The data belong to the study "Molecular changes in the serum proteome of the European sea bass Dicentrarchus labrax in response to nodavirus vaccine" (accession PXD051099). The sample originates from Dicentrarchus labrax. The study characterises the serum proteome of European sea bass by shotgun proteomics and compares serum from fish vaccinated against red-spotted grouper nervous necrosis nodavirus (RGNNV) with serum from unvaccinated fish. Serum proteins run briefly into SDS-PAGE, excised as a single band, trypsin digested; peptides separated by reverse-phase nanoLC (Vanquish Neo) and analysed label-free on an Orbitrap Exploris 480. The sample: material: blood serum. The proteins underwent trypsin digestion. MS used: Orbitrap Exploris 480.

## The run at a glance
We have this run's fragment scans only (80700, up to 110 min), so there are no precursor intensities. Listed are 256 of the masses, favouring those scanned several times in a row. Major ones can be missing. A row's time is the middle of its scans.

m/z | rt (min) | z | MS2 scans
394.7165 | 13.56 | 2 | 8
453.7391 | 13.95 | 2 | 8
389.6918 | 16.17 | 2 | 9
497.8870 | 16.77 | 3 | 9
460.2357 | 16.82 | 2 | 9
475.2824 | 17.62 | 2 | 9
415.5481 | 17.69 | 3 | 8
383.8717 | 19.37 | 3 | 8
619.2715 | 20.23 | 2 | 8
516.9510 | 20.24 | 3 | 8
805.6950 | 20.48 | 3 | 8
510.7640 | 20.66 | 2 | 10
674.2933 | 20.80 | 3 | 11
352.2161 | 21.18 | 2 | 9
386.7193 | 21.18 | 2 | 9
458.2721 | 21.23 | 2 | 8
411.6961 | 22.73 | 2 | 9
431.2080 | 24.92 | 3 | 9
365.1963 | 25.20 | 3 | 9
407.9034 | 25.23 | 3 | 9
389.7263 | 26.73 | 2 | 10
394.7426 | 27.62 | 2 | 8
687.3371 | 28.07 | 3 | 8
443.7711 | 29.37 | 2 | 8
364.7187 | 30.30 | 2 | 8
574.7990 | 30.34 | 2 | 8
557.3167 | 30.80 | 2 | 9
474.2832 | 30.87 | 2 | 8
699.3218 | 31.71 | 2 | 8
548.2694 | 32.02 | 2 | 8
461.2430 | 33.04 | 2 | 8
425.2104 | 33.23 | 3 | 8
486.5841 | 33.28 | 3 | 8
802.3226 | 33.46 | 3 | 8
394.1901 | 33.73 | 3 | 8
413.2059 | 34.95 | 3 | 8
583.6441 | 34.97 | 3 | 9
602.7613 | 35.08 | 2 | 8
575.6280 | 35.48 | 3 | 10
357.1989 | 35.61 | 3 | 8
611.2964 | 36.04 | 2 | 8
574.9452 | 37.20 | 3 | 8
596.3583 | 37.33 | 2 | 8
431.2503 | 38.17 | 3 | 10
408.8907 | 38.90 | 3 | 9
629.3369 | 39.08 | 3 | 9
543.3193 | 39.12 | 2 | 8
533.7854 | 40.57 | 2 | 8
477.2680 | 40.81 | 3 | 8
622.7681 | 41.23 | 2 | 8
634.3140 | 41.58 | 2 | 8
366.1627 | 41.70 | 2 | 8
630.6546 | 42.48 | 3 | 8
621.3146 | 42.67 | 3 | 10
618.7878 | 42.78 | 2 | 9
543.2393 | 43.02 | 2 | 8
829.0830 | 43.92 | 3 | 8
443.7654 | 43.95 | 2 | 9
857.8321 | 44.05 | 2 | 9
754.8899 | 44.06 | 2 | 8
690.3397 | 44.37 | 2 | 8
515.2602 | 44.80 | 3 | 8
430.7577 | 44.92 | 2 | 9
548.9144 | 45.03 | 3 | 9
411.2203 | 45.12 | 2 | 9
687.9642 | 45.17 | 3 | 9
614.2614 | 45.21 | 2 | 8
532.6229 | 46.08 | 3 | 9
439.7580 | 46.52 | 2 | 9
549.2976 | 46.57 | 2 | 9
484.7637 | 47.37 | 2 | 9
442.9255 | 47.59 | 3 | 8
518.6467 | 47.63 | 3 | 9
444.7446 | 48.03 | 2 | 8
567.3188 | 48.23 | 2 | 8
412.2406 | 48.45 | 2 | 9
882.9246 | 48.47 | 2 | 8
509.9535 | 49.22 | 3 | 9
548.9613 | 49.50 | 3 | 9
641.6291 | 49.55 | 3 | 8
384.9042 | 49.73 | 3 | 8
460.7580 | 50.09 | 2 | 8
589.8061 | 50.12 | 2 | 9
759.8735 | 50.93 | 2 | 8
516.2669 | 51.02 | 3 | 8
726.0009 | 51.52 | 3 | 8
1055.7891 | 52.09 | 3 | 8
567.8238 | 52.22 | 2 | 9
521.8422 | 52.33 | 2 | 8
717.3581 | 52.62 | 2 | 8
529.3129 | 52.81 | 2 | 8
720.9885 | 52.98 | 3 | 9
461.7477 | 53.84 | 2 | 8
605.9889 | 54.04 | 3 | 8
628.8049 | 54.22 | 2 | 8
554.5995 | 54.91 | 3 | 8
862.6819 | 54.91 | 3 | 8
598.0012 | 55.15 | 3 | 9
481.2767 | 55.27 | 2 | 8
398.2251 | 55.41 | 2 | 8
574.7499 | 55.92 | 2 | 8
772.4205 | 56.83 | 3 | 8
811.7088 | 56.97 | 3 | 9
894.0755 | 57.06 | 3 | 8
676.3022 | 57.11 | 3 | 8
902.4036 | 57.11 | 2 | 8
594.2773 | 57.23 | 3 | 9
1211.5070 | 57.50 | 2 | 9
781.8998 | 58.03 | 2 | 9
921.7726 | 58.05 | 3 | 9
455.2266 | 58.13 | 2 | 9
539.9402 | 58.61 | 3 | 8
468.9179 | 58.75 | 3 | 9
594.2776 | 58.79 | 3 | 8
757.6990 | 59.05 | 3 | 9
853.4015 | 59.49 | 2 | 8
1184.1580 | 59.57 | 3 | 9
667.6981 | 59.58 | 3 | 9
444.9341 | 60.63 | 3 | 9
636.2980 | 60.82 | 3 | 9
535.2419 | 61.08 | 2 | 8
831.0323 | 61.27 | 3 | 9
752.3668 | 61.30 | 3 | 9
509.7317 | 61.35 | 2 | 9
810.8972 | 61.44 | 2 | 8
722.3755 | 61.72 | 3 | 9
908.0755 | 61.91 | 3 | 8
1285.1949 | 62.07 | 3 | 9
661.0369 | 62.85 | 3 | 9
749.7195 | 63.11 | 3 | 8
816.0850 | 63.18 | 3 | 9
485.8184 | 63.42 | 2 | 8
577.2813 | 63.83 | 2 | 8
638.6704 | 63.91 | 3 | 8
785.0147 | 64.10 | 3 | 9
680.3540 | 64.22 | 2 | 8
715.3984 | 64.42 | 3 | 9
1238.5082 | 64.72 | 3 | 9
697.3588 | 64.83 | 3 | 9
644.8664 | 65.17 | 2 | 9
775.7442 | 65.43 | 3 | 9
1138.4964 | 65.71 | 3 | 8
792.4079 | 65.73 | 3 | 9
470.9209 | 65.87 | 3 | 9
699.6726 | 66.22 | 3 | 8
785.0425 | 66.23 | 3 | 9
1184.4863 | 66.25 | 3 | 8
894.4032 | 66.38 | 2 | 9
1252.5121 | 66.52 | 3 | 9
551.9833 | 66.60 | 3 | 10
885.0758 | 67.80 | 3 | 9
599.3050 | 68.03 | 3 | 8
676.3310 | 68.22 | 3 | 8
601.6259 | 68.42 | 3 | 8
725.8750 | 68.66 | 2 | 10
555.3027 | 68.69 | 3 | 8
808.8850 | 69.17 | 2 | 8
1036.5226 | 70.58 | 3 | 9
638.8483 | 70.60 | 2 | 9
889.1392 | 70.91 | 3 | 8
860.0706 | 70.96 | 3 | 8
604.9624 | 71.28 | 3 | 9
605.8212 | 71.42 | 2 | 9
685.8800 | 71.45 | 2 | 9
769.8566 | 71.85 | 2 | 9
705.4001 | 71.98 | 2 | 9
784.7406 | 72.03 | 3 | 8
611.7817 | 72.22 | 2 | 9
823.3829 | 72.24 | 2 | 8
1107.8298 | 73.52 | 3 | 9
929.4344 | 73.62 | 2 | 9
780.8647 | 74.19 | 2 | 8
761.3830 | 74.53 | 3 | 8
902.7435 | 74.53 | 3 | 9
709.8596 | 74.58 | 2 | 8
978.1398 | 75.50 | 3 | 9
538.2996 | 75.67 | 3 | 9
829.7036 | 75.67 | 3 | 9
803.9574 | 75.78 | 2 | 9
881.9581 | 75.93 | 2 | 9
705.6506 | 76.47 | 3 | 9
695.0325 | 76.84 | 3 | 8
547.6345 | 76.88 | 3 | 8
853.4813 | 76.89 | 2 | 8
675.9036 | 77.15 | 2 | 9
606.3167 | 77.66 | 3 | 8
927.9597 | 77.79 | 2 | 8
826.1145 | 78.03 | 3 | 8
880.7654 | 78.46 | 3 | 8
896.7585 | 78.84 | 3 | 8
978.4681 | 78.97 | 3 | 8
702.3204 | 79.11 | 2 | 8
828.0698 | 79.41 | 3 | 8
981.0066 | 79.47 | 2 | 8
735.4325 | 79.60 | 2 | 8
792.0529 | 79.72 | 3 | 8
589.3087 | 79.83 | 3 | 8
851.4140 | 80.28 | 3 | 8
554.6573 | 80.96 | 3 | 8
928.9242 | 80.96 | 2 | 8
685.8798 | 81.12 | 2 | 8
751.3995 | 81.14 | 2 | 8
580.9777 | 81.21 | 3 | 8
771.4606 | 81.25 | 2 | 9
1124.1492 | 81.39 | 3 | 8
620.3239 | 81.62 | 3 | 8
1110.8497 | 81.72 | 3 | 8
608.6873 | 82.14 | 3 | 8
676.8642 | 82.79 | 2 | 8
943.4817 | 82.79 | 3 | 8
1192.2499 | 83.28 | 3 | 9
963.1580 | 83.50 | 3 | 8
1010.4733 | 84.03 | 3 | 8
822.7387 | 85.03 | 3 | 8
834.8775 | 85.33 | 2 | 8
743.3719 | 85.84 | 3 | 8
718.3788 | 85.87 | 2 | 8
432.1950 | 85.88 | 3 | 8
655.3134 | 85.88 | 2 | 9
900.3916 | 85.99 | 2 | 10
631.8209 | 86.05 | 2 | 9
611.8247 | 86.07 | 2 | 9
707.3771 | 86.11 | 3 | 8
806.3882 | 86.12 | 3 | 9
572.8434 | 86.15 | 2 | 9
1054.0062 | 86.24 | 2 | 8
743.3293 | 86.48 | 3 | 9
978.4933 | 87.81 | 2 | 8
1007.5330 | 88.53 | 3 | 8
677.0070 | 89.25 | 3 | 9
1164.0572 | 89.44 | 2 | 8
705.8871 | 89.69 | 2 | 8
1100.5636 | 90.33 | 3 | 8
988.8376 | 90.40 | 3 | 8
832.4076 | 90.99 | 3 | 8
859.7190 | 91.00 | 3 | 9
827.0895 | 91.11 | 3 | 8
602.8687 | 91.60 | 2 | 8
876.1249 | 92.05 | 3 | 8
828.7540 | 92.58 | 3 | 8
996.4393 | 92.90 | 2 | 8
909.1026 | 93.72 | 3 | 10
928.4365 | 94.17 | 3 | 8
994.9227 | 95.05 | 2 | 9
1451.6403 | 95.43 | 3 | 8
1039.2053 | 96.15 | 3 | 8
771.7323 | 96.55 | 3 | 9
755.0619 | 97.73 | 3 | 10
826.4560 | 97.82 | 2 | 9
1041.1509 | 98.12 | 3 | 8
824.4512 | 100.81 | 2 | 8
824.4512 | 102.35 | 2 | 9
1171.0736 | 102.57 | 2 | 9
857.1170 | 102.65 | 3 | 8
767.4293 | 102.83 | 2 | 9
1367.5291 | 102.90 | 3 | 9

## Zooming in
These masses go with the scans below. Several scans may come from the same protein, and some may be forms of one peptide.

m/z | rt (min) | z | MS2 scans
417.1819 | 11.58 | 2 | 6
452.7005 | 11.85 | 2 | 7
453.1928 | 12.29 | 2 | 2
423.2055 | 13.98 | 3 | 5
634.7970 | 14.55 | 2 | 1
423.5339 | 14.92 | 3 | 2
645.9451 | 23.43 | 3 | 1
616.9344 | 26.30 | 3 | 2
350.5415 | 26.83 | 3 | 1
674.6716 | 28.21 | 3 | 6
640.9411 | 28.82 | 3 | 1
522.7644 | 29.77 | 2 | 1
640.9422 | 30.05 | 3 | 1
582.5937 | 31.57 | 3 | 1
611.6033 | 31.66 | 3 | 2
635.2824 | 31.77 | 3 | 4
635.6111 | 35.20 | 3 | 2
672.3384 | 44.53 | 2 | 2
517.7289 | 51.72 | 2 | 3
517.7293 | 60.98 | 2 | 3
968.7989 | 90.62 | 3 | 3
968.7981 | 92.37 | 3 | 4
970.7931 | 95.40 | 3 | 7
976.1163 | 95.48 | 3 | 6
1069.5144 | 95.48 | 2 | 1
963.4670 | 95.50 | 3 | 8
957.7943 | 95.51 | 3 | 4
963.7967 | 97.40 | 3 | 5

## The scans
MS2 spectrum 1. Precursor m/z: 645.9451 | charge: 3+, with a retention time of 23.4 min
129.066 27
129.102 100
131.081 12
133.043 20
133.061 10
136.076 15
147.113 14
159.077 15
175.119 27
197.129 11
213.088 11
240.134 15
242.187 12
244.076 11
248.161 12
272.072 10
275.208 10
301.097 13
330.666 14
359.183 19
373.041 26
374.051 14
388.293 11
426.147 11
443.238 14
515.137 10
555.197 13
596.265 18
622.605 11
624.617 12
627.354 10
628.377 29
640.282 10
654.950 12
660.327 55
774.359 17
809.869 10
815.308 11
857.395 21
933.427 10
Assigned peaks:
| m/z | ion |
|---|---|
| 175.119 | y1 |
| 660.327 | y4 |
| 330.666 | y4^2+ |
| 774.359 | y5 |
| 159.077 | b2 |
| 359.183 | y2-18 |
| 301.097 | b3-18 |
| 131.081 | a2 |
| 624.617 | precursor-64^3+ |
| 640.282 | precursor-17^3+ |
| 133.043 | imm(C(cam)) |
Interpretation: ASC(cam)SHTNKEM(ox)NPWW(ox)R (confidence 20%); alternatively ASC(cam)SHTNKEM(ox)NPW(ox)WR (confidence 15%); alternatively other (confidence 65%)
Protein: Fucose binding lectin (B5AXH0), if the peptide is right

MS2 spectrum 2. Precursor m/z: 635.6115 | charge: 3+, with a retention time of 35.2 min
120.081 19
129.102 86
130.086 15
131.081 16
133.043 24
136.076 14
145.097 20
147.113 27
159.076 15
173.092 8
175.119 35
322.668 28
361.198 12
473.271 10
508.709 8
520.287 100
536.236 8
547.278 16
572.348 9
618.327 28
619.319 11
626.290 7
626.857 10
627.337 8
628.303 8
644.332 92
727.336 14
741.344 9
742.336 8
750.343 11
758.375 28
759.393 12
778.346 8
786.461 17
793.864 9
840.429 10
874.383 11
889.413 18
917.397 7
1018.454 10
Assigned peaks:
| m/z | ion |
|---|---|
| 175.119 | y1 |
| 361.198 | y2 |
| 547.278 | y3 |
| 644.332 | y4 |
| 322.668 | y4^2+ |
| 758.375 | y5 |
| 889.413 | y6 |
| 1018.454 | y7 |
| 750.343 | y11^2+ |
| 793.864 | y12^2+ |
| 917.397 | y14^2+ |
| 159.076 | b2 |
| 508.709 | b9^2+ |
| 741.344 | y5-17 |
| 131.081 | a2 |
| 133.043 | imm(C(cam)) |
Interpretation: ASC(cam)SHTN(deam)KEMNPWWR (confidence 90%)
Protein: Fucose binding lectin (B5AXH0)

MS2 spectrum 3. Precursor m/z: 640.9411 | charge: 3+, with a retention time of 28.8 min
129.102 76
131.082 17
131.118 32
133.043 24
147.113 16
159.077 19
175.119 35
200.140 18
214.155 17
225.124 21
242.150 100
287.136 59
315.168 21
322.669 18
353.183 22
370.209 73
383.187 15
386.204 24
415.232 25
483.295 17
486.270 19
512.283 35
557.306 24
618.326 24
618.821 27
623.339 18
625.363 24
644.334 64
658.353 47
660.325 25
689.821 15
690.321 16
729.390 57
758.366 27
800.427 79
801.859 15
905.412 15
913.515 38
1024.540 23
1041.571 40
Compared with scan 2, this peptide measures about 15.99 Da heavier. The peaks in common include that scan's b2, y1, y4, y4^2+ and y5. Shifted by that mass, divided by the ion's charge: scan 2's y6 to 905.412, y12^2+ to 801.859.
Assigned peaks:
| m/z | ion |
|---|---|
| 175.119 | y1 |
| 644.334 | y4 |
| 322.669 | y4^2+ |
| 758.366 | y5 |
| 905.412 | y6 |
| 689.821 | y10^2+ |
| 801.859 | y12^2+ |
| 159.077 | b2 |
| 131.082 | a2 |
| 133.043 | imm(C(cam)) |
| 690.321 | y10^2+ 13C |
Interpretation: ASC(cam)SHTN(deam)KEM(ox)NPWWR (confidence 90%)
Protein: Fucose binding lectin (B5AXH0)

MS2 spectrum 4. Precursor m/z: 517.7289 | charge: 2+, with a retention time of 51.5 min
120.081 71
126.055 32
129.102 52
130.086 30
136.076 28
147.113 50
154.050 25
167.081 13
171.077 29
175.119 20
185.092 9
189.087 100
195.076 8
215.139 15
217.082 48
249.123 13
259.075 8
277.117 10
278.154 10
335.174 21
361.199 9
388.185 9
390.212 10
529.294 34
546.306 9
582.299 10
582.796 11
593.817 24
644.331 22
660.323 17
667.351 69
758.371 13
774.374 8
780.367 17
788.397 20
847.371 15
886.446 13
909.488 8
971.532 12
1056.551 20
Assigned peaks:
| m/z | ion |
|---|---|
| 175.119 | y1 |
| 361.199 | y2 |
| 644.331 | y4 |
| 758.371 | y5 |
| 259.075 | b2-18 |
Interpretation: EM(ox)NPWWR (confidence 40%); alternatively other (confidence 60%)
Protein: Fucose binding lectin (B5AXH0), if the peptide is right

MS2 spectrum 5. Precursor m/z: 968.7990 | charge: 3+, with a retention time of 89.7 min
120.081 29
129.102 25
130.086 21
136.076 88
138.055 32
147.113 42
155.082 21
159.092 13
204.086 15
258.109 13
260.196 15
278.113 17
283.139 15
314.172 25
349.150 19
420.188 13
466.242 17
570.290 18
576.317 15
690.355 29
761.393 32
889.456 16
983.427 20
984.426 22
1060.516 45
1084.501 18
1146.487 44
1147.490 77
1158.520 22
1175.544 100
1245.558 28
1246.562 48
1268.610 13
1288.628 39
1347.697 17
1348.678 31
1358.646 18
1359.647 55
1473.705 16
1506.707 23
Assigned peaks:
| m/z | ion |
|---|---|
| 147.113 | y1 |
| 260.196 | y2 |
| 576.317 | y4 |
| 690.355 | y5 |
| 761.393 | y6 |
| 889.456 | y7 |
| 1060.516 | y9 |
| 1175.544 | y10 |
| 1288.628 | y11 |
| 1359.647 | y12 |
| 1473.705 | y13 |
| 1084.501 | b10 |
| 1268.610 | b12 |
| 129.102 | y1-18 |
| 130.086 | y1-17 |
| 1158.520 | y10-17 |
| 155.082 | b2-18 |
| 283.139 | b3-18 |
| 570.290 | b6-18 |
| 278.113 | int. YN |
| 349.150 | int. AYN |
| 420.188 | int. AYNA |
| 120.081 | imm(F) |
| 136.076 | imm(Y) |
| 159.092 | imm(W) |
Interpretation: ATQSSLYEFGIAYNAIDGNQANNW(ox)IK (confidence 75%); alternatively other (confidence 25%)
Protein: Fucose binding lectin (B5AXH0), if the peptide is right

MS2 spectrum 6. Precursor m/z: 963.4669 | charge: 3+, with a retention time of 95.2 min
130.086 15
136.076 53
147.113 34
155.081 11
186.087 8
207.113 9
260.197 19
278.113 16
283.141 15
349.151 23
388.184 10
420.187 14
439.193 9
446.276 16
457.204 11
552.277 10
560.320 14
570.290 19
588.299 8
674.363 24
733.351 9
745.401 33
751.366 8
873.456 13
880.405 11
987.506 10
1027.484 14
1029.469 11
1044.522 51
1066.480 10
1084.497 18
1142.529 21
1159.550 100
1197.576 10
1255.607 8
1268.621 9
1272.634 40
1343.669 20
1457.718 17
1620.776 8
Assigned peaks:
| m/z | ion |
|---|---|
| 147.113 | y1 |
| 260.197 | y2 |
| 446.276 | y3 |
| 560.320 | y4 |
| 674.363 | y5 |
| 745.401 | y6 |
| 873.456 | y7 |
| 987.506 | y8 |
| 1044.522 | y9 |
| 1159.550 | y10 |
| 1272.634 | y11 |
| 1343.669 | y12 |
| 1457.718 | y13 |
| 1620.776 | y14 |
| 388.184 | b4 |
| 588.299 | b6 |
| 751.366 | b7 |
| 880.405 | b8 |
| 1084.497 | b10 |
| 1197.576 | b11 |
| 1268.621 | b12 |
| 130.086 | y1-17 |
| 1142.529 | y10-17 |
| 1255.607 | y11-17 |
| 155.081 | b2-18 |
| 283.141 | b3-18 |
| 457.204 | b5-18 |
| 570.290 | b6-18 |
| 733.351 | b7-18 |
| 1066.480 | b10-18 |
| 186.087 | int. NA |
| 278.113 | int. YN |
| 349.151 | int. AYN |
| 420.187 | int. AYNA |
| 136.076 | imm(Y) |
Interpretation: ATQSSLYEFGIAYNAIDGNQANNWIK (confidence 99%)
Protein: Fucose binding lectin (B5AXH0)

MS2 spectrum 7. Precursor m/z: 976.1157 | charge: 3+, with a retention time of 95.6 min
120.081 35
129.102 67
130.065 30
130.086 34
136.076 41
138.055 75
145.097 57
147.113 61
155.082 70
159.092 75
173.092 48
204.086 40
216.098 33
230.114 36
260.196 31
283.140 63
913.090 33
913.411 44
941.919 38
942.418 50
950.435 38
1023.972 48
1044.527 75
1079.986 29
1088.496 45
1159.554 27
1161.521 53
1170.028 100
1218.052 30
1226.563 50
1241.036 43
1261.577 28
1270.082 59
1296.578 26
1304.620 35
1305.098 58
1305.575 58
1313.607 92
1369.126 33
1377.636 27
Assigned peaks:
| m/z | ion |
|---|---|
| 147.113 | y1 |
| 260.196 | y2 |
| 1044.527 | y9 |
| 950.435 | y17^2+ |
| 1023.972 | y18^2+ |
| 1088.496 | y19^2+ |
| 1170.028 | y20^2+ |
| 1226.563 | y21^2+ |
| 1270.082 | y22^2+ |
| 1313.607 | y23^2+ |
| 1377.636 | y24^2+ |
| 173.092 | b2 |
| 129.102 | y1-18 |
| 130.086 | y1-17 |
| 913.411 | y16-17^2+ |
| 941.919 | y17-17^2+ |
| 1079.986 | y19-17^2+ |
| 1161.521 | y20-17^2+ |
| 1218.052 | y21-17^2+ |
| 1261.577 | y22-17^2+ |
| 1305.098 | y23-17^2+ |
| 1369.126 | y24-17^2+ |
| 155.082 | b2-18 |
| 283.140 | b3-18 |
| 145.097 | a2 |
| 216.098 | int. QS |
| 230.114 | int. TQ |
| 120.081 | imm(F) |
| 136.076 | imm(Y) |
| 159.092 | imm(W) |
| 942.418 | y17-17^2+ 13C |
Interpretation: ATQSSLYEFGIAYNAIDGNQANNWIK with a calcium ion in place of two protons (+37.947 Da); the site is not settled (confidence 40%); alternatively other (confidence 60%)
Protein: Fucose binding lectin (B5AXH0), if the peptide is right

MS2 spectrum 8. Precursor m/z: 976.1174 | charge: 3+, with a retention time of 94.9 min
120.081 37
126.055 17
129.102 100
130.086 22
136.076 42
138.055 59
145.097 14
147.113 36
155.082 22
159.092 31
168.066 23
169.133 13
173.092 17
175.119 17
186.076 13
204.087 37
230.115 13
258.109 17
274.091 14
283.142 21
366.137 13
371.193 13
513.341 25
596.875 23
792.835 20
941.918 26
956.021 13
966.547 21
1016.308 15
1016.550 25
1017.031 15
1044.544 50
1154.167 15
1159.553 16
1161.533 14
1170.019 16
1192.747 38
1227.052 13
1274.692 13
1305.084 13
Assigned peaks:
| m/z | ion |
|---|---|
| 147.113 | y1 |
| 1159.553 | y10 |
| 1170.019 | y20^2+ |
| 173.092 | b2 |
| 129.102 | y1-18 |
| 130.086 | y1-17 |
| 1161.533 | y20-17^2+ |
| 1305.084 | y23-17^2+ |
| 155.082 | b2-18 |
| 283.142 | b3-18 |
| 145.097 | a2 |
| 120.081 | imm(F) |
| 136.076 | imm(Y) |
| 159.092 | imm(W) |
Interpretation: ATQSSLYEFGIAYNAIDGNQANNWIK with a potassium ion in place of a proton (+37.956 Da); the site is not settled (confidence 40%); alternatively other (confidence 60%)
Protein: Fucose binding lectin (B5AXH0), if the peptide is right

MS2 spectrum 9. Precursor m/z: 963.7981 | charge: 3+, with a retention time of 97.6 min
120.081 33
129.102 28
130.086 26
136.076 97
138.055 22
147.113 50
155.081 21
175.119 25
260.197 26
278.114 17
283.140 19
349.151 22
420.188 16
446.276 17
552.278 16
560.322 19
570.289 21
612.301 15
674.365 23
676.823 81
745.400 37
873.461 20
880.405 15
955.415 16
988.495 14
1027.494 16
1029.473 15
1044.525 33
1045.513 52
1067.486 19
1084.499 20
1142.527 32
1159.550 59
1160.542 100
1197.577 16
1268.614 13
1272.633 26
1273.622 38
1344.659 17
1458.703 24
Compared with scan 6, the neutral mass is about 0.99 Da heavier. The peaks in common include scan 6's b12, y1, y2, y3, y4, y5, y6 and y7. Moved by the same mass: scan 6's y8 to 988.495, y9 to 1045.513, y10 to 1160.542, y11 to 1273.622, y12 to 1344.659.
Assigned peaks:
| m/z | ion |
|---|---|
| 147.113 | y1 |
| 260.197 | y2 |
| 446.276 | y3 |
| 560.322 | y4 |
| 674.365 | y5 |
| 745.400 | y6 |
| 873.461 | y7 |
| 988.495 | y8 |
| 1045.513 | y9 |
| 1160.542 | y10 |
| 1273.622 | y11 |
| 1344.659 | y12 |
| 1458.703 | y13 |
| 880.405 | b8 |
| 1084.499 | b10 |
| 1197.577 | b11 |
| 1268.614 | b12 |
| 129.102 | y1-18 |
| 130.086 | y1-17 |
| 1142.527 | y10-18 |
| 155.081 | b2-18 |
| 283.140 | b3-18 |
| 570.289 | b6-18 |
| 1067.486 | b10-17 |
| 278.114 | int. YN |
| 349.151 | int. AYN |
| 420.188 | int. AYNA |
| 120.081 | imm(F) |
| 136.076 | imm(Y) |
Interpretation: ATQSSLYEFGIAYNAIDGN(deam)QANNWIK (confidence 90%)
Protein: Fucose binding lectin (B5AXH0)

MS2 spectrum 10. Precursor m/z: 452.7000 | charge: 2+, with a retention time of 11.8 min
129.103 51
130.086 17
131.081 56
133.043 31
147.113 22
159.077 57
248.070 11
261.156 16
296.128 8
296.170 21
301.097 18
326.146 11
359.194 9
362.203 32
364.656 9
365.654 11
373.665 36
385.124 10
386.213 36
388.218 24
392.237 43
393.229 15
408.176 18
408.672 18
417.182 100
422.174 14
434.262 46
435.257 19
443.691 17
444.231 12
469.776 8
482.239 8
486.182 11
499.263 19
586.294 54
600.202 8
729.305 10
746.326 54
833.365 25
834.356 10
Assigned peaks:
| m/z | ion |
|---|---|
| 147.113 | y1 |
| 261.156 | y2 |
| 362.203 | y3 |
| 499.263 | y4 |
| 586.294 | y5 |
| 746.326 | y6 |
| 373.665 | y6^2+ |
| 833.365 | y7 |
| 417.182 | y7^2+ |
| 159.077 | b2 |
| 129.103 | y1-18 |
| 130.086 | y1-17 |
| 482.239 | y4-17 |
| 729.305 | y6-17 |
| 408.176 | y7-18^2+ |
| 408.672 | y7-17^2+ |
| 301.097 | b3-18 |
| 131.081 | a2 |
| 248.070 | int. SC(cam) |
| 326.146 | int. SHT |
| 133.043 | imm(C(cam)) |
Interpretation: ASC(cam)SHTNK (confidence 99%)
Protein: Fucose binding lectin (B5AXH0)

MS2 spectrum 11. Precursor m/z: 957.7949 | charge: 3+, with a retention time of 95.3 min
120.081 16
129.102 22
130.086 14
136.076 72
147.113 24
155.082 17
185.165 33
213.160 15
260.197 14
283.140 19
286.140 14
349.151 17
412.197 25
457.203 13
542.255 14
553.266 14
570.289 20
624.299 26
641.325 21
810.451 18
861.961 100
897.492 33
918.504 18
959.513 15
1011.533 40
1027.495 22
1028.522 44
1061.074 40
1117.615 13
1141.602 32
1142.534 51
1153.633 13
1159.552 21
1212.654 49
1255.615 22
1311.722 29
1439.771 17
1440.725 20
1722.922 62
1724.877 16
Assigned peaks:
| m/z | ion |
|---|---|
| 147.113 | y1 |
| 260.197 | y2 |
| 1027.495 | y9 |
| 1142.534 | y10 |
| 1255.615 | y11 |
| 129.102 | y1-18 |
| 130.086 | y1-17 |
| 155.082 | b2-18 |
| 283.140 | b3-18 |
| 457.203 | b5-18 |
| 570.289 | b6-18 |
| 286.140 | int. IDG |
| 349.151 | int. AYN |
| 553.266 | int. LYEF |
| 120.081 | imm(F) |
| 136.076 | imm(Y) |
Interpretation: ATQSSLYEFGIAYNAIDGNQAN(-nh3)NWIK (confidence 10%); alternatively ATQSSLYEFGIAYNAIDGNQANN(-nh3)WIK (confidence 10%); alternatively ATQSSLYEFGIAYNAIDGN(-nh3)QANNWIK (confidence 10%); alternatively ATQSSLYEFGIAYNAIDGNQ(-nh3)ANNWIK (confidence 5%); alternatively other (confidence 65%)
Protein: Fucose binding lectin (B5AXH0), if the peptide is right

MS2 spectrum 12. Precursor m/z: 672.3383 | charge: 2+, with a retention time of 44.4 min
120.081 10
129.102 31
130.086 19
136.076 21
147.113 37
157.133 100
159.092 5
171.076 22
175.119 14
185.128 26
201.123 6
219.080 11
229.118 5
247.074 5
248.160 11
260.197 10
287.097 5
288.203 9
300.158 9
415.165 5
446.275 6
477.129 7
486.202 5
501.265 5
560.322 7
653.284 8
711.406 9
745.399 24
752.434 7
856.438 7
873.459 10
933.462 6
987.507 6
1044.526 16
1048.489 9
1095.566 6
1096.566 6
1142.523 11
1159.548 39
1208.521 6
Compared with scan 6, the neutral mass is about 1544.72 Da lighter. Recurring here: that scan's y2, y3, y4, y6, y7, y8, y9 and y10.
Assigned peaks:
| m/z | ion |
|---|---|
| 147.113 | y1 |
| 260.197 | y2 |
| 446.275 | y3 |
| 560.322 | y4 |
| 745.399 | y6 |
| 873.459 | y7 |
| 987.507 | y8 |
| 1044.526 | y9 |
| 1159.548 | y10 |
| 185.128 | b2 |
| 300.158 | b3 |
| 129.102 | y1-18 |
| 130.086 | y1-17 |
| 856.438 | y7-17 |
| 1142.523 | y10-17 |
| 653.284 | b7-17 |
| 157.133 | a2 |
| 201.123 | int. ID-28 |
| 229.118 | int. ID |
| 287.097 | int. DGN |
| 159.092 | imm(W) |
Interpretation: AIDGNQANNWIK (confidence 99%)
Protein: Fucose binding lectin (B5AXH0)

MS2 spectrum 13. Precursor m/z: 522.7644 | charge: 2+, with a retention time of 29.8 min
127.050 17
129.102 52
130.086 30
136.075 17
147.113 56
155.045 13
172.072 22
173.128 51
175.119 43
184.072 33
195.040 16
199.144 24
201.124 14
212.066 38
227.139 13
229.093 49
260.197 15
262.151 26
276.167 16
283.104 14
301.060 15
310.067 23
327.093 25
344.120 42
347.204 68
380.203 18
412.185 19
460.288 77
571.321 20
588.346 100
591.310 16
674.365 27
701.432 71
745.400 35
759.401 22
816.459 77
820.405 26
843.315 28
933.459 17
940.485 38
Compared with scan 12, the neutral mass is about 299.15 Da lighter. Shared peaks include scan 12's y1, y2 and y6.
Assigned peaks:
| m/z | ion |
|---|---|
| 147.113 | y1 |
| 260.197 | y2 |
| 674.365 | y5 |
| 745.400 | y6 |
| 172.072 | b2 |
| 129.102 | y1-18 |
| 130.086 | y1-17 |
| 155.045 | b2-17 |
| 283.104 | b3-17 |
Interpretation: GNQANNWIK (confidence 99%)
Protein: Fucose binding lectin (B5AXH0)

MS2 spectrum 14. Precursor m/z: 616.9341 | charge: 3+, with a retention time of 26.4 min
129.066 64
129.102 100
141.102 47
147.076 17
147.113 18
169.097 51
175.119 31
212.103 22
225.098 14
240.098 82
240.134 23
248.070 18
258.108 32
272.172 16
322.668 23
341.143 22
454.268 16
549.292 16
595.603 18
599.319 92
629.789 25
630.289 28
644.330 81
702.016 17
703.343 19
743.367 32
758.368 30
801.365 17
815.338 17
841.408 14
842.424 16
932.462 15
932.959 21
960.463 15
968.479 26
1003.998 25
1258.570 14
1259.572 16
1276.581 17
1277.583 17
Against scan 3, the neutral mass is about 72.02 Da lighter. Recurring here: that scan's y1, y4, y4^2+ and y5.
Assigned peaks:
| m/z | ion |
|---|---|
| 175.119 | y1 |
| 644.330 | y4 |
| 322.668 | y4^2+ |
| 758.368 | y5 |
| 1276.581 | y9 |
| 801.365 | y12^2+ |
| 248.070 | b2 |
| 815.338 | b7 |
| 841.408 | y6-64 |
| 1258.570 | y9-18 |
| 1259.572 | y9-17 |
| 629.789 | y9-18^2+ |
| 630.289 | y9-17^2+ |
| 595.603 | precursor-64^3+ |
| 1277.583 | y9 13C |
Interpretation: SC(cam)SHTNKEM(ox)NPWWR (confidence 85%); alternatively other (confidence 15%)
Protein: Fucose binding lectin (B5AXH0)

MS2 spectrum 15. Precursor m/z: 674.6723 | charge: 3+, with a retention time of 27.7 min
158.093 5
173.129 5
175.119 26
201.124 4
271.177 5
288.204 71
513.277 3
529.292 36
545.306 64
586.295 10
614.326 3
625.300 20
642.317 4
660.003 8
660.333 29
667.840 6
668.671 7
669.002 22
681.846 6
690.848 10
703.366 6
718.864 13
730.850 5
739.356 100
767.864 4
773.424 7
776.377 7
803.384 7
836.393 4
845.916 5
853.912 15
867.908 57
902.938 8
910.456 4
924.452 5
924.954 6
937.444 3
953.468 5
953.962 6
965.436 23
Assigned peaks:
| m/z | ion |
|---|---|
| 175.119 | y1 |
| 288.204 | y2 |
| 545.306 | y5 |
| 660.333 | y6 |
| 773.424 | y7 |
| 529.292 | y9^2+ |
| 718.864 | y12^2+ |
| 776.377 | y13^2+ |
| 201.124 | b2 |
| 586.295 | b5 |
| 836.393 | b7 |
| 965.436 | b8 |
| 625.300 | b10^2+ |
| 681.846 | b11^2+ |
| 739.356 | b12^2+ |
| 767.864 | b13^2+ |
| 803.384 | b14^2+ |
| 867.908 | b15^2+ |
| 924.452 | b16^2+ |
| 158.093 | y1-17 |
| 271.177 | y2-17 |
| 642.317 | y6-18 |
| 845.916 | y14-17^2+ |
| 902.938 | y15-17^2+ |
| 953.468 | y16-17^2+ |
| 730.850 | b12-17^2+ |
| 173.129 | a2 |
| 937.444 | a8 |
| 668.671 | precursor-18^3+ |
| 669.002 | precursor-17^3+ |
| 513.277 | int. QRIN(deam) |
| 924.954 | b16^2+ 13C |
| 953.962 | y16-17^2+ 13C |
Interpretation: VTNRDSYEQRIN(deam)GAEIR (confidence 99%)
Protein: Fucose binding lectin (B5AXH0)

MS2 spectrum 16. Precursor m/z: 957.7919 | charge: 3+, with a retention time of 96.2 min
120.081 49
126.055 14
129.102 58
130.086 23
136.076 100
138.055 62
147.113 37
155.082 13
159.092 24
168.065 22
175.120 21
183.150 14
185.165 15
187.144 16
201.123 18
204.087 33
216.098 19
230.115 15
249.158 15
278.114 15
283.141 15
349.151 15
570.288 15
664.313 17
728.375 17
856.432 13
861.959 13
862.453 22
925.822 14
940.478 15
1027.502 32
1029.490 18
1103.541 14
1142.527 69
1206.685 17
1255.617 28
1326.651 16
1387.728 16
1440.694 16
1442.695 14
Assigned peaks:
| m/z | ion |
|---|---|
| 147.113 | y1 |
| 728.375 | y6 |
| 856.432 | y7 |
| 1027.502 | y9 |
| 1142.527 | y10 |
| 1255.617 | y11 |
| 1326.651 | y12 |
| 1440.694 | y13 |
| 129.102 | y1-18 |
| 130.086 | y1-17 |
| 155.082 | b2-18 |
| 283.141 | b3-18 |
| 570.288 | b6-18 |
| 201.123 | int. SL |
| 216.098 | int. QS |
| 230.115 | int. TQ |
| 278.114 | int. YN |
| 349.151 | int. AYN |
| 120.081 | imm(F) |
| 136.076 | imm(Y) |
| 159.092 | imm(W) |
Interpretation: ATQSSLYEFGIAYNAIDGNQAN(-nh3)NWIK (confidence 20%); alternatively ATQSSLYEFGIAYNAIDGNQANN(-nh3)WIK (confidence 20%); alternatively other (confidence 60%)
Protein: Fucose binding lectin (B5AXH0), if the peptide is right

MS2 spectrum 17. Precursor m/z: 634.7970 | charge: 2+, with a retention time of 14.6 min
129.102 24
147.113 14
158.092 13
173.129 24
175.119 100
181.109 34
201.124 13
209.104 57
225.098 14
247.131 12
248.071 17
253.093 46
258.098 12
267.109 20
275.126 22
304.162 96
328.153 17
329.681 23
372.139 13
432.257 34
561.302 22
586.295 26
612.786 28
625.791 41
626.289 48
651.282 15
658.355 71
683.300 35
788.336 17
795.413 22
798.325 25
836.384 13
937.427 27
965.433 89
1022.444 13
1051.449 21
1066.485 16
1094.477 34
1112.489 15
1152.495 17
Compared with scan 15, the neutral mass is about 753.42 Da lighter. The peaks in common include that scan's b2, b5, b7, b8 and y1.
Assigned peaks:
| m/z | ion |
|---|---|
| 175.119 | y1 |
| 304.162 | y2 |
| 683.300 | y5 |
| 798.325 | y6 |
| 201.124 | b2 |
| 586.295 | b5 |
| 836.384 | b7 |
| 965.433 | b8 |
| 1094.477 | b9 |
| 158.092 | y1-17 |
| 1051.449 | y8-17 |
| 1152.495 | y9-17 |
| 173.129 | a2 |
| 1066.485 | a9 |
| 625.791 | precursor-18^2+ |
| 626.289 | precursor-17^2+ |
Interpretation: VTNRDSYEQ(deam)R (confidence 99%)
Protein: Fucose binding lectin (B5AXH0)

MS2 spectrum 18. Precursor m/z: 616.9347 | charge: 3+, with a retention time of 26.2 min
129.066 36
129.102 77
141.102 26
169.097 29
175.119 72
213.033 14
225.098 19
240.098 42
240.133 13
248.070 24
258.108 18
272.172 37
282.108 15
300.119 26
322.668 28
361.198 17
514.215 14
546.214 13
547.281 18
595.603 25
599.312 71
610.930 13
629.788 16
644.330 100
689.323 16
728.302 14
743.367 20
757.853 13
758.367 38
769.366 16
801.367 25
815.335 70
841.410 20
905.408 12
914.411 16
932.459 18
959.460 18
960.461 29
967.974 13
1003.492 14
The same precursor as scan 14 and at about the same time. The peaks in common include that scan's b2, y1, y4, y4^2+, y5 and y12^2+.
Assigned peaks:
| m/z | ion |
|---|---|
| 175.119 | y1 |
| 361.198 | y2 |
| 547.281 | y3 |
| 644.330 | y4 |
| 322.668 | y4^2+ |
| 758.367 | y5 |
| 905.408 | y6 |
| 689.323 | y10^2+ |
| 757.853 | y11^2+ |
| 801.367 | y12^2+ |
| 248.070 | b2 |
| 546.214 | b9^2+ |
| 841.410 | y6-64 |
| 629.788 | y9-18^2+ |
| 769.366 | y12-64^2+ |
| 595.603 | precursor-64^3+ |
| 610.930 | precursor-18^3+ |
| 225.098 | int. SH |
Interpretation: SC(cam)SHTNKEM(ox)NPWWR (confidence 99%)
Protein: Fucose binding lectin (B5AXH0)

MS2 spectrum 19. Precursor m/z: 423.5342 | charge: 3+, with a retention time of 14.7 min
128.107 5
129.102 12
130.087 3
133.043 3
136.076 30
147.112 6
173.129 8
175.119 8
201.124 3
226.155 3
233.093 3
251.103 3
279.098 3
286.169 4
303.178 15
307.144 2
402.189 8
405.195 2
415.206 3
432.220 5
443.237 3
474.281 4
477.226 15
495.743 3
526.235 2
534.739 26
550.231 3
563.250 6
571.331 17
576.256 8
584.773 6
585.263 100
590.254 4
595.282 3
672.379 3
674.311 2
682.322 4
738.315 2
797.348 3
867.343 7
Assigned peaks:
| m/z | ion |
|---|---|
| 175.119 | y1 |
| 303.178 | y2 |
| 432.220 | y3 |
| 595.282 | y4 |
| 682.322 | y5 |
| 797.348 | y6 |
| 477.226 | y7^2+ |
| 534.739 | y8^2+ |
| 585.263 | y9^2+ |
| 201.124 | b2 |
| 674.311 | b6 |
| 576.256 | y9-18^2+ |
| 173.129 | a2 |
| 233.093 | int. SY-18 |
| 251.103 | int. SY |
| 136.076 | imm(Y) |
Interpretation: VTN(deam)RDSYEQR (confidence 99%)
Protein: Fucose binding lectin (B5AXH0)

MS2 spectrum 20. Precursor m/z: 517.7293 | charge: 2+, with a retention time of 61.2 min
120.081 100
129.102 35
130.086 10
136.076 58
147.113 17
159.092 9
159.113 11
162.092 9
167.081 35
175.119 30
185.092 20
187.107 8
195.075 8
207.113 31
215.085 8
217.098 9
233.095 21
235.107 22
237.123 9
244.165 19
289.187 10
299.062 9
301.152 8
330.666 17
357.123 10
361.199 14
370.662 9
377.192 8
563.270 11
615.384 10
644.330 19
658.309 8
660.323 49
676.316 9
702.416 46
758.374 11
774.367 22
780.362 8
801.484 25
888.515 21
Assigned peaks:
| m/z | ion |
|---|---|
| 175.119 | y1 |
| 361.199 | y2 |
| 563.270 | y3 |
| 660.323 | y4 |
| 330.666 | y4^2+ |
| 774.367 | y5 |
| 357.123 | b3-18 |
| 233.095 | a2 |
| 159.092 | imm(W) |
Interpretation: EMNPW(ox)WR (confidence 40%); alternatively EMNPWW(ox)R (confidence 35%); alternatively other (confidence 25%)
Protein: Fucose binding lectin (B5AXH0), if the peptide is right

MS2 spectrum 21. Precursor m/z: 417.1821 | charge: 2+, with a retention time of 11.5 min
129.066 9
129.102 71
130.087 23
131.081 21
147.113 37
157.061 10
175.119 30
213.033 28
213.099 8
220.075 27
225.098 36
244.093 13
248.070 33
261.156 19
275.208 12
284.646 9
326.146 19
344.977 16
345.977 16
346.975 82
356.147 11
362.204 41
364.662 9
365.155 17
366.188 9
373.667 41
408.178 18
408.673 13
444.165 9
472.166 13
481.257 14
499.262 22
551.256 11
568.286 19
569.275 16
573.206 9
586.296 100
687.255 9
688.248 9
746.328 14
Against scan 10, this peptide measures about 71.04 Da lighter. The peaks in common include that scan's y1, y2, y3, y4, y5, y6 and y6^2+.
Assigned peaks:
| m/z | ion |
|---|---|
| 147.113 | y1 |
| 261.156 | y2 |
| 362.204 | y3 |
| 499.262 | y4 |
| 586.296 | y5 |
| 746.328 | y6 |
| 373.667 | y6^2+ |
| 248.070 | b2 |
| 472.166 | b4 |
| 573.206 | b5 |
| 687.255 | b6 |
| 129.102 | y1-18 |
| 130.087 | y1-17 |
| 481.257 | y4-18 |
| 568.286 | y5-18 |
| 569.275 | y5-17 |
| 284.646 | y5-18^2+ |
| 364.662 | y6-18^2+ |
| 365.155 | y6-17^2+ |
| 220.075 | a2 |
| 444.165 | a4 |
| 408.178 | precursor-18^2+ |
| 408.673 | precursor-17^2+ |
| 225.098 | int. SH |
| 326.146 | int. SHT |
Interpretation: SC(cam)SHTNK (confidence 99%)
Protein: Fucose binding lectin (B5AXH0)

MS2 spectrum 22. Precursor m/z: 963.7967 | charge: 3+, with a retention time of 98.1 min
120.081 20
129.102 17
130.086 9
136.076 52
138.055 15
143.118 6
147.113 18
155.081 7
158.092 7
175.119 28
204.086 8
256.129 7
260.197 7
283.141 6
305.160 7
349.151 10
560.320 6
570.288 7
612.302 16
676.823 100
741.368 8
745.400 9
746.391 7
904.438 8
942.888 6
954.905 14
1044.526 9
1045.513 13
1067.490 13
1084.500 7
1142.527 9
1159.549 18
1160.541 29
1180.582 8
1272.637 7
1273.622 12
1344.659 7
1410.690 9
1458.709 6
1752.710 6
Assigned peaks:
| m/z | ion |
|---|---|
| 147.113 | y1 |
| 260.197 | y2 |
| 560.320 | y4 |
| 745.400 | y6 |
| 1045.513 | y9 |
| 1160.541 | y10 |
| 1273.622 | y11 |
| 1344.659 | y12 |
| 1458.709 | y13 |
| 1084.500 | b10 |
| 129.102 | y1-18 |
| 130.086 | y1-17 |
| 1142.527 | y10-18 |
| 155.081 | b2-18 |
| 283.141 | b3-18 |
| 570.288 | b6-18 |
| 349.151 | int. AYN |
| 120.081 | imm(F) |
| 136.076 | imm(Y) |
Interpretation: ATQSSLYEFGIAYNAIDGN(deam)QANNWIK (confidence 30%); alternatively ATQSSLYEFGIAYNAIDGNQAN(deam)NWIK (confidence 30%); alternatively ATQSSLYEFGIAYNAIDGNQ(deam)ANNWIK (confidence 25%); alternatively other (confidence 15%)
Protein: Fucose binding lectin (B5AXH0)

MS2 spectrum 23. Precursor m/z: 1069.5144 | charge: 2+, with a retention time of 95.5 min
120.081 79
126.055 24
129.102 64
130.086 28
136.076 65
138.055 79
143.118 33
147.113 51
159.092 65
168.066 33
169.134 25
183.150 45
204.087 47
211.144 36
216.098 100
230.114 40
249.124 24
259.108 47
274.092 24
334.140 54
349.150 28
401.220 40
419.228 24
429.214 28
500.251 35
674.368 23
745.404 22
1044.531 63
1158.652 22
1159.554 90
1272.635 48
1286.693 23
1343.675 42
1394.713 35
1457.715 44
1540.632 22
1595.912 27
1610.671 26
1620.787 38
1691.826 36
Relative to scan 6, the neutral mass is about 750.36 Da lighter. The peaks in common include that scan's y5, y6, y9, y10, y11, y12, y13 and y14. Shifted by that mass: scan 6's b10 to 334.140 (b3 here).
Assigned peaks:
| m/z | ion |
|---|---|
| 147.113 | y1 |
| 674.368 | y5 |
| 745.404 | y6 |
| 1044.531 | y9 |
| 1159.554 | y10 |
| 1272.635 | y11 |
| 1343.675 | y12 |
| 1457.715 | y13 |
| 1620.787 | y14 |
| 1691.826 | y15 |
| 334.140 | b3 |
| 129.102 | y1-18 |
| 130.086 | y1-17 |
| 259.108 | b2-18 |
| 429.214 | b4-18 |
| 500.251 | b5-18 |
| 249.124 | a2 |
| 349.150 | int. AYN |
| 120.081 | imm(F) |
| 136.076 | imm(Y) |
| 159.092 | imm(W) |
Interpretation: EFGIAYNAIDGNQANNWIK (confidence 99%)
Protein: Fucose binding lectin (B5AXH0)

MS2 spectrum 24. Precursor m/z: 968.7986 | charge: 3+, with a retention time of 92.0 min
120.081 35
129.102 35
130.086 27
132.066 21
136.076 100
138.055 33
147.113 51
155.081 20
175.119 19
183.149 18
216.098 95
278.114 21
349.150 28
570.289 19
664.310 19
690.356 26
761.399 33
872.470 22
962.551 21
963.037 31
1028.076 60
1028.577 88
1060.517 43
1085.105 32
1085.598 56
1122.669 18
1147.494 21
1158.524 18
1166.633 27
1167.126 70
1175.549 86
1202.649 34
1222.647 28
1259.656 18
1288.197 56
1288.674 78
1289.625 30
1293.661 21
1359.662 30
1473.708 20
Assigned peaks:
| m/z | ion |
|---|---|
| 147.113 | y1 |
| 690.356 | y5 |
| 761.399 | y6 |
| 1060.517 | y9 |
| 1175.549 | y10 |
| 1359.662 | y12 |
| 1473.708 | y13 |
| 129.102 | y1-18 |
| 130.086 | y1-17 |
| 1158.524 | y10-17 |
| 155.081 | b2-18 |
| 570.289 | b6-18 |
| 349.150 | int. AYN |
| 120.081 | imm(F) |
| 136.076 | imm(Y) |
Interpretation: ATQSSLYEFGIAYNAIDGNQANNW(ox)IK (confidence 35%); alternatively other (confidence 65%)
Protein: Fucose binding lectin (B5AXH0), if the peptide is right

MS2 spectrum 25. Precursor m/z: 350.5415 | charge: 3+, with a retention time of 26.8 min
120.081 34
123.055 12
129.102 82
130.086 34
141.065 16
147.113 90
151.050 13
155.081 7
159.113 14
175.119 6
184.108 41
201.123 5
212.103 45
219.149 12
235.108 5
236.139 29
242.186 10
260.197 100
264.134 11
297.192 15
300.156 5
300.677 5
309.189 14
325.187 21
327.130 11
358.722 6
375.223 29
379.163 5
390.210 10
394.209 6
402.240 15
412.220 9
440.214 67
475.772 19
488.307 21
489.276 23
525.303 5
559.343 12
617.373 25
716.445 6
Assigned peaks:
| m/z | ion |
|---|---|
| 175.119 | y1 |
| 390.210 | y3 |
| 489.276 | y4 |
| 617.373 | y5 |
| 309.189 | y5^2+ |
| 716.445 | y6 |
| 358.722 | y6^2+ |
| 402.240 | y7^2+ |
| 475.772 | y8^2+ |
| 236.139 | y4-18^2+ |
| 300.677 | y5-17^2+ |
| 219.149 | a2 |
| 120.081 | imm(F) |
Interpretation: VFSVKVTNR (confidence 99%)
Protein: Fucose binding lectin (B5AXH0)

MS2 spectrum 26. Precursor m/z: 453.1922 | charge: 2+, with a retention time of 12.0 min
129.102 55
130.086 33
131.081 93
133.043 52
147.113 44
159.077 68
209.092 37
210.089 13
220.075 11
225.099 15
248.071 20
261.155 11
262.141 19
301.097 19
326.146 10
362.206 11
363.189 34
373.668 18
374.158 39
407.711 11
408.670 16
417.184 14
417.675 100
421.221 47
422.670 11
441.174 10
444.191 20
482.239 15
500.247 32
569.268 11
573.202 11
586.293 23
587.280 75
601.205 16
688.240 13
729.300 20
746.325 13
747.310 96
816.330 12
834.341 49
Against scan 10, the neutral mass is about 0.98 Da heavier. Recurring here: that scan's b2 and y1. Moved by the same mass: that scan's y2 to 262.141, y3 to 363.189, y4 to 500.247, y5 to 587.280, y6 to 747.310.
Assigned peaks:
| m/z | ion |
|---|---|
| 147.113 | y1 |
| 262.141 | y2 |
| 363.189 | y3 |
| 500.247 | y4 |
| 587.280 | y5 |
| 747.310 | y6 |
| 374.158 | y6^2+ |
| 834.341 | y7 |
| 417.675 | y7^2+ |
| 159.077 | b2 |
| 129.102 | y1-18 |
| 130.086 | y1-17 |
| 482.239 | y4-18 |
| 569.268 | y5-18 |
| 729.300 | y6-18 |
| 816.330 | y7-18 |
| 408.670 | y7-18^2+ |
| 301.097 | b3-18 |
| 131.081 | a2 |
| 444.191 | precursor-18^2+ |
| 220.075 | int. SC(cam)-28 |
| 225.099 | int. SH |
| 248.071 | int. SC(cam) |
| 326.146 | int. SHT |
| 441.174 | int. SHTN(deam) |
| 133.043 | imm(C(cam)) |
Interpretation: ASC(cam)SHTN(deam)K (confidence 98%)
Protein: Fucose binding lectin (B5AXH0)

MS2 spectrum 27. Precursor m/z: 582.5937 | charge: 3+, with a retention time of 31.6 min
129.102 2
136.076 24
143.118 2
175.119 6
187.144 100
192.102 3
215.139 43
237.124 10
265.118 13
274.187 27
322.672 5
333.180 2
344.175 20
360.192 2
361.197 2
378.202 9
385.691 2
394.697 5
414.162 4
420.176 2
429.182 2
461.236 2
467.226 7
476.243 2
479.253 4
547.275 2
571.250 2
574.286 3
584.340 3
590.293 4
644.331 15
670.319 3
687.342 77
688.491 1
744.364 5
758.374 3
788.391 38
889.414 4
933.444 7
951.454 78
Relative to scan 14, this peptide measures about 103.02 Da lighter. Shared peaks include scan 14's y1, y4, y4^2+ and y5.
Assigned peaks:
| m/z | ion |
|---|---|
| 175.119 | y1 |
| 361.197 | y2 |
| 547.275 | y3 |
| 644.331 | y4 |
| 322.672 | y4^2+ |
| 758.374 | y5 |
| 889.414 | y6 |
| 429.182 | b7^2+ |
| 344.175 | y2-17 |
| 420.176 | b7-18^2+ |
Interpretation: C(cam)SHTNKEMNPWWR (confidence 90%)
Protein: Fucose binding lectin (B5AXH0)

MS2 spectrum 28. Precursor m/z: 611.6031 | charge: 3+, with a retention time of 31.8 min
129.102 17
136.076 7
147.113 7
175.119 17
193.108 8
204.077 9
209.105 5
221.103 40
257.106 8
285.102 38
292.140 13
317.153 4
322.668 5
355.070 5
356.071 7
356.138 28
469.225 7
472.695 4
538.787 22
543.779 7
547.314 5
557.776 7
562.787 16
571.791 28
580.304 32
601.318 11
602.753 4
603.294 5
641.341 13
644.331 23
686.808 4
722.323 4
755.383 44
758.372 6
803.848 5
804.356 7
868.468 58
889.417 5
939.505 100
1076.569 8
Against scan 14, the neutral mass is about 15.99 Da lighter. The peaks in common include scan 14's y1, y4, y4^2+ and y5.
Assigned peaks:
| m/z | ion |
|---|---|
| 175.119 | y1 |
| 644.331 | y4 |
| 322.668 | y4^2+ |
| 758.372 | y5 |
| 889.417 | y6 |
| 472.695 | b8^2+ |
Interpretation: SC(cam)SHTNKEMNPWWR (confidence 85%); alternatively other (confidence 15%)
Protein: Fucose binding lectin (B5AXH0)

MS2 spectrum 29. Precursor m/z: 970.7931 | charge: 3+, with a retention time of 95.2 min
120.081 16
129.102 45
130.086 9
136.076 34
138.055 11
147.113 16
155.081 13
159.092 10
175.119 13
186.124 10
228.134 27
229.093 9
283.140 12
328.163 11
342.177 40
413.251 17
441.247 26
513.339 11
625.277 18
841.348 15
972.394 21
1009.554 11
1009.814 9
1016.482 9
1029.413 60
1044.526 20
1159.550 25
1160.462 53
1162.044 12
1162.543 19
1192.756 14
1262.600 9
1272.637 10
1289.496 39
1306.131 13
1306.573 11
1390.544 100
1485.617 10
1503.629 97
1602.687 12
Assigned peaks:
| m/z | ion |
|---|---|
| 147.113 | y1 |
| 1044.526 | y9 |
| 1159.550 | y10 |
| 1272.637 | y11 |
| 1162.044 | y20^2+ |
| 129.102 | y1-18 |
| 130.086 | y1-17 |
| 155.081 | b2-18 |
| 283.140 | b3-18 |
| 120.081 | imm(F) |
| 136.076 | imm(Y) |
| 159.092 | imm(W) |
| 1162.543 | y20^2+ 13C |
Interpretation: ATQSSLYEFGIAYNAIDGNQANNWIK plus a sodium ion in place of a proton (+21.982 Da), site not determined (confidence 40%); alternatively other (confidence 60%)
Protein: Fucose binding lectin (B5AXH0), if the peptide is right

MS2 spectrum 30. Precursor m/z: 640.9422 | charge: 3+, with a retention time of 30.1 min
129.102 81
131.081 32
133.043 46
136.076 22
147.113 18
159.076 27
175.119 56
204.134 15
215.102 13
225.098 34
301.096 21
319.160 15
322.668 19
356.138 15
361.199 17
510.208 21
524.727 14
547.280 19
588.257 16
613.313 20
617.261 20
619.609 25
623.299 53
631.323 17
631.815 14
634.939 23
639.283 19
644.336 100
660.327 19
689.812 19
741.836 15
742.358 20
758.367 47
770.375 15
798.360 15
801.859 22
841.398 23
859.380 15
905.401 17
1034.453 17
The same precursor as scan 3. The peaks in common include that scan's b2, y1, y4, y4^2+, y5, y6, y10^2+ and y12^2+.
Assigned peaks:
| m/z | ion |
|---|---|
| 175.119 | y1 |
| 361.199 | y2 |
| 547.280 | y3 |
| 644.336 | y4 |
| 322.668 | y4^2+ |
| 758.367 | y5 |
| 905.401 | y6 |
| 1034.453 | y7 |
| 639.283 | y9^2+ |
| 689.812 | y10^2+ |
| 801.859 | y12^2+ |
| 617.261 | y14^3+ |
| 159.076 | b2 |
| 301.096 | b3-18 |
| 131.081 | a2 |
| 619.609 | precursor-64^3+ |
| 634.939 | precursor-18^3+ |
| 225.098 | int. SH |
| 133.043 | imm(C(cam)) |
Interpretation: ASC(cam)SHTN(deam)KEM(ox)NPWWR (confidence 95%)
Protein: Fucose binding lectin (B5AXH0)

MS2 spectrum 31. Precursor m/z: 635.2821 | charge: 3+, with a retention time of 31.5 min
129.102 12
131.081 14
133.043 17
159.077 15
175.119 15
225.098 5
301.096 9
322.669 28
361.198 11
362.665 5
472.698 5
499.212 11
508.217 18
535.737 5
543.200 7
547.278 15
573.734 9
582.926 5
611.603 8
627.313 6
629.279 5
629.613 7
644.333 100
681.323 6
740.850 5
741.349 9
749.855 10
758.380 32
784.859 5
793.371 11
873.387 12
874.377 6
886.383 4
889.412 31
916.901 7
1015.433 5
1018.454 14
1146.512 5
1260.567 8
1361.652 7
Against scan 2, this peptide measures about 0.99 Da lighter. Shared peaks include that scan's y1, y2, y3, y4, y4^2+, y5, y6 and y7. Moved by the same mass, divided by the ion's charge: scan 2's b9^2+ to 508.217, y11^2+ to 749.855, y12^2+ to 793.371, y14^2+ to 916.901.
Assigned peaks:
| m/z | ion |
|---|---|
| 175.119 | y1 |
| 361.198 | y2 |
| 547.278 | y3 |
| 644.333 | y4 |
| 322.669 | y4^2+ |
| 758.380 | y5 |
| 889.412 | y6 |
| 1018.454 | y7 |
| 1361.652 | y10 |
| 681.323 | y10^2+ |
| 749.855 | y11^2+ |
| 793.371 | y12^2+ |
| 873.387 | y13^2+ |
| 916.901 | y14^2+ |
| 611.603 | y14^3+ |
| 159.077 | b2 |
| 543.200 | b5 |
| 886.383 | b8 |
| 1015.433 | b9 |
| 508.217 | b9^2+ |
| 573.734 | b10^2+ |
| 741.349 | y5-17 |
| 740.850 | y11-18^2+ |
| 784.859 | y12-17^2+ |
| 301.096 | b3-18 |
| 499.212 | b9-18^2+ |
| 131.081 | a2 |
| 629.279 | precursor-18^3+ |
| 629.613 | precursor-17^3+ |
| 225.098 | int. SH |
| 133.043 | imm(C(cam)) |
Interpretation: ASC(cam)SHTNKEMNPWWR (confidence 99%)
Protein: Fucose binding lectin (B5AXH0)

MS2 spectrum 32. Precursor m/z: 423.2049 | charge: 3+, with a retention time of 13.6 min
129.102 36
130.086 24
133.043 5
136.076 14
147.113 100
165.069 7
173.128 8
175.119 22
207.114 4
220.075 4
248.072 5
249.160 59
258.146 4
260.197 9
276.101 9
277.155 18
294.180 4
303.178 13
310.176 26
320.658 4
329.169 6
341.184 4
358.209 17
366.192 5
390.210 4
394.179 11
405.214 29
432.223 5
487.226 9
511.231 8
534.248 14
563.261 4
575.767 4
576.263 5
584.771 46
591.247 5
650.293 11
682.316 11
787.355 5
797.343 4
Compared with scan 17, the neutral mass is about 0.99 Da lighter. The peaks in common include scan 17's y1. Moved by the same mass: scan 17's y2 to 303.178, y5 to 682.316, y6 to 797.343.
Assigned peaks:
| m/z | ion |
|---|---|
| 175.119 | y1 |
| 303.178 | y2 |
| 432.223 | y3 |
| 682.316 | y5 |
| 797.343 | y6 |
| 534.248 | y8^2+ |
| 584.771 | y9^2+ |
| 575.767 | y9-18^2+ |
| 576.263 | y9-17^2+ |
| 173.128 | a2 |
| 487.226 | int. TNRD |
| 136.076 | imm(Y) |
Interpretation: VTNRDSYEQR (confidence 99%)
Protein: Fucose binding lectin (B5AXH0)

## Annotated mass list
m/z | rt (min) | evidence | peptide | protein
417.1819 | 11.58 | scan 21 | SC(cam)SHTNK | Fucose binding lectin (B5AXH0)
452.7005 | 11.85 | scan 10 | ASC(cam)SHTNK | Fucose binding lectin (B5AXH0)
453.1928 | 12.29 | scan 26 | ASC(cam)SHTN(deam)K | Fucose binding lectin (B5AXH0)
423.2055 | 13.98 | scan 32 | VTNRDSYEQR | Fucose binding lectin (B5AXH0)
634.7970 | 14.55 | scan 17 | VTNRDSYEQ(deam)R | Fucose binding lectin (B5AXH0)
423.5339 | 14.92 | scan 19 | VTN(deam)RDSYEQR | Fucose binding lectin (B5AXH0)
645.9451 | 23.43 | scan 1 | ASC(cam)SHTNKEM(ox)NPWW(ox)R (only a guess) | Fucose binding lectin (B5AXH0), if the peptide is right
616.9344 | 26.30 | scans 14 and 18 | SC(cam)SHTNKEM(ox)NPWWR | Fucose binding lectin (B5AXH0)
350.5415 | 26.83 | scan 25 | VFSVKVTNR | Fucose binding lectin (B5AXH0)
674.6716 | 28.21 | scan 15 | VTNRDSYEQRIN(deam)GAEIR | Fucose binding lectin (B5AXH0)
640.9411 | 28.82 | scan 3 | ASC(cam)SHTN(deam)KEM(ox)NPWWR | Fucose binding lectin (B5AXH0)
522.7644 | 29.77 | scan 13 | GNQANNWIK | Fucose binding lectin (B5AXH0)
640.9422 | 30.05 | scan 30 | ASC(cam)SHTN(deam)KEM(ox)NPWWR | Fucose binding lectin (B5AXH0)
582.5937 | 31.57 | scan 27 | C(cam)SHTNKEMNPWWR | Fucose binding lectin (B5AXH0)
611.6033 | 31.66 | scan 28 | SC(cam)SHTNKEMNPWWR | Fucose binding lectin (B5AXH0)
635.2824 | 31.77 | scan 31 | ASC(cam)SHTNKEMNPWWR | Fucose binding lectin (B5AXH0)
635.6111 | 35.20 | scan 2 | ASC(cam)SHTN(deam)KEMNPWWR | Fucose binding lectin (B5AXH0)
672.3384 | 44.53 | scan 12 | AIDGNQANNWIK | Fucose binding lectin (B5AXH0)
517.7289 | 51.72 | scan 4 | EM(ox)NPWWR (only a guess) | Fucose binding lectin (B5AXH0), if the peptide is right
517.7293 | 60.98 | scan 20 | EMNPW(ox)WR (only a guess) | Fucose binding lectin (B5AXH0), if the peptide is right
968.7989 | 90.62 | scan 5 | ATQSSLYEFGIAYNAIDGNQANNW(ox)IK (uncertain) | Fucose binding lectin (B5AXH0), if the peptide is right
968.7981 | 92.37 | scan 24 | ATQSSLYEFGIAYNAIDGNQANNW(ox)IK (only a guess) | Fucose binding lectin (B5AXH0), if the peptide is right
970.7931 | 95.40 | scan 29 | ATQSSLYEFGIAYNAIDGNQANNWIK with a sodium ion in place of a proton (+21.982 Da); the site is not settled (only a guess) | Fucose binding lectin (B5AXH0), if the peptide is right
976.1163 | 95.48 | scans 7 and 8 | ATQSSLYEFGIAYNAIDGNQANNWIK and a calcium ion in place of two protons (+37.947 Da), position not fixed by the fragments (only a guess) | Fucose binding lectin (B5AXH0), if the peptide is right
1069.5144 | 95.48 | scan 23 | EFGIAYNAIDGNQANNWIK | Fucose binding lectin (B5AXH0)
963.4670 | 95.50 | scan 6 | ATQSSLYEFGIAYNAIDGNQANNWIK | Fucose binding lectin (B5AXH0)
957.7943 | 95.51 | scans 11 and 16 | ATQSSLYEFGIAYNAIDGNQAN(-nh3)NWIK (only a guess) | Fucose binding lectin (B5AXH0), if the peptide is right
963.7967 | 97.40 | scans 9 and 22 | ATQSSLYEFGIAYNAIDGN(deam)QANNWIK | Fucose binding lectin (B5AXH0)

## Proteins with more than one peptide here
- Scans 2, 3, 6, 9, 10, 12, 13, 14, 15, 17, 18, 19, 21, 22, 23, 25, 26, 27, 28, 30, 31 and 32: 12 peptides of Fucose binding lectin (B5AXH0). These scans cover residues 178-218 and 227-248 of its 311 residues. Scans 1, 4, 5, 7, 8, 11, 16, 20, 24 and 29 may belong here too.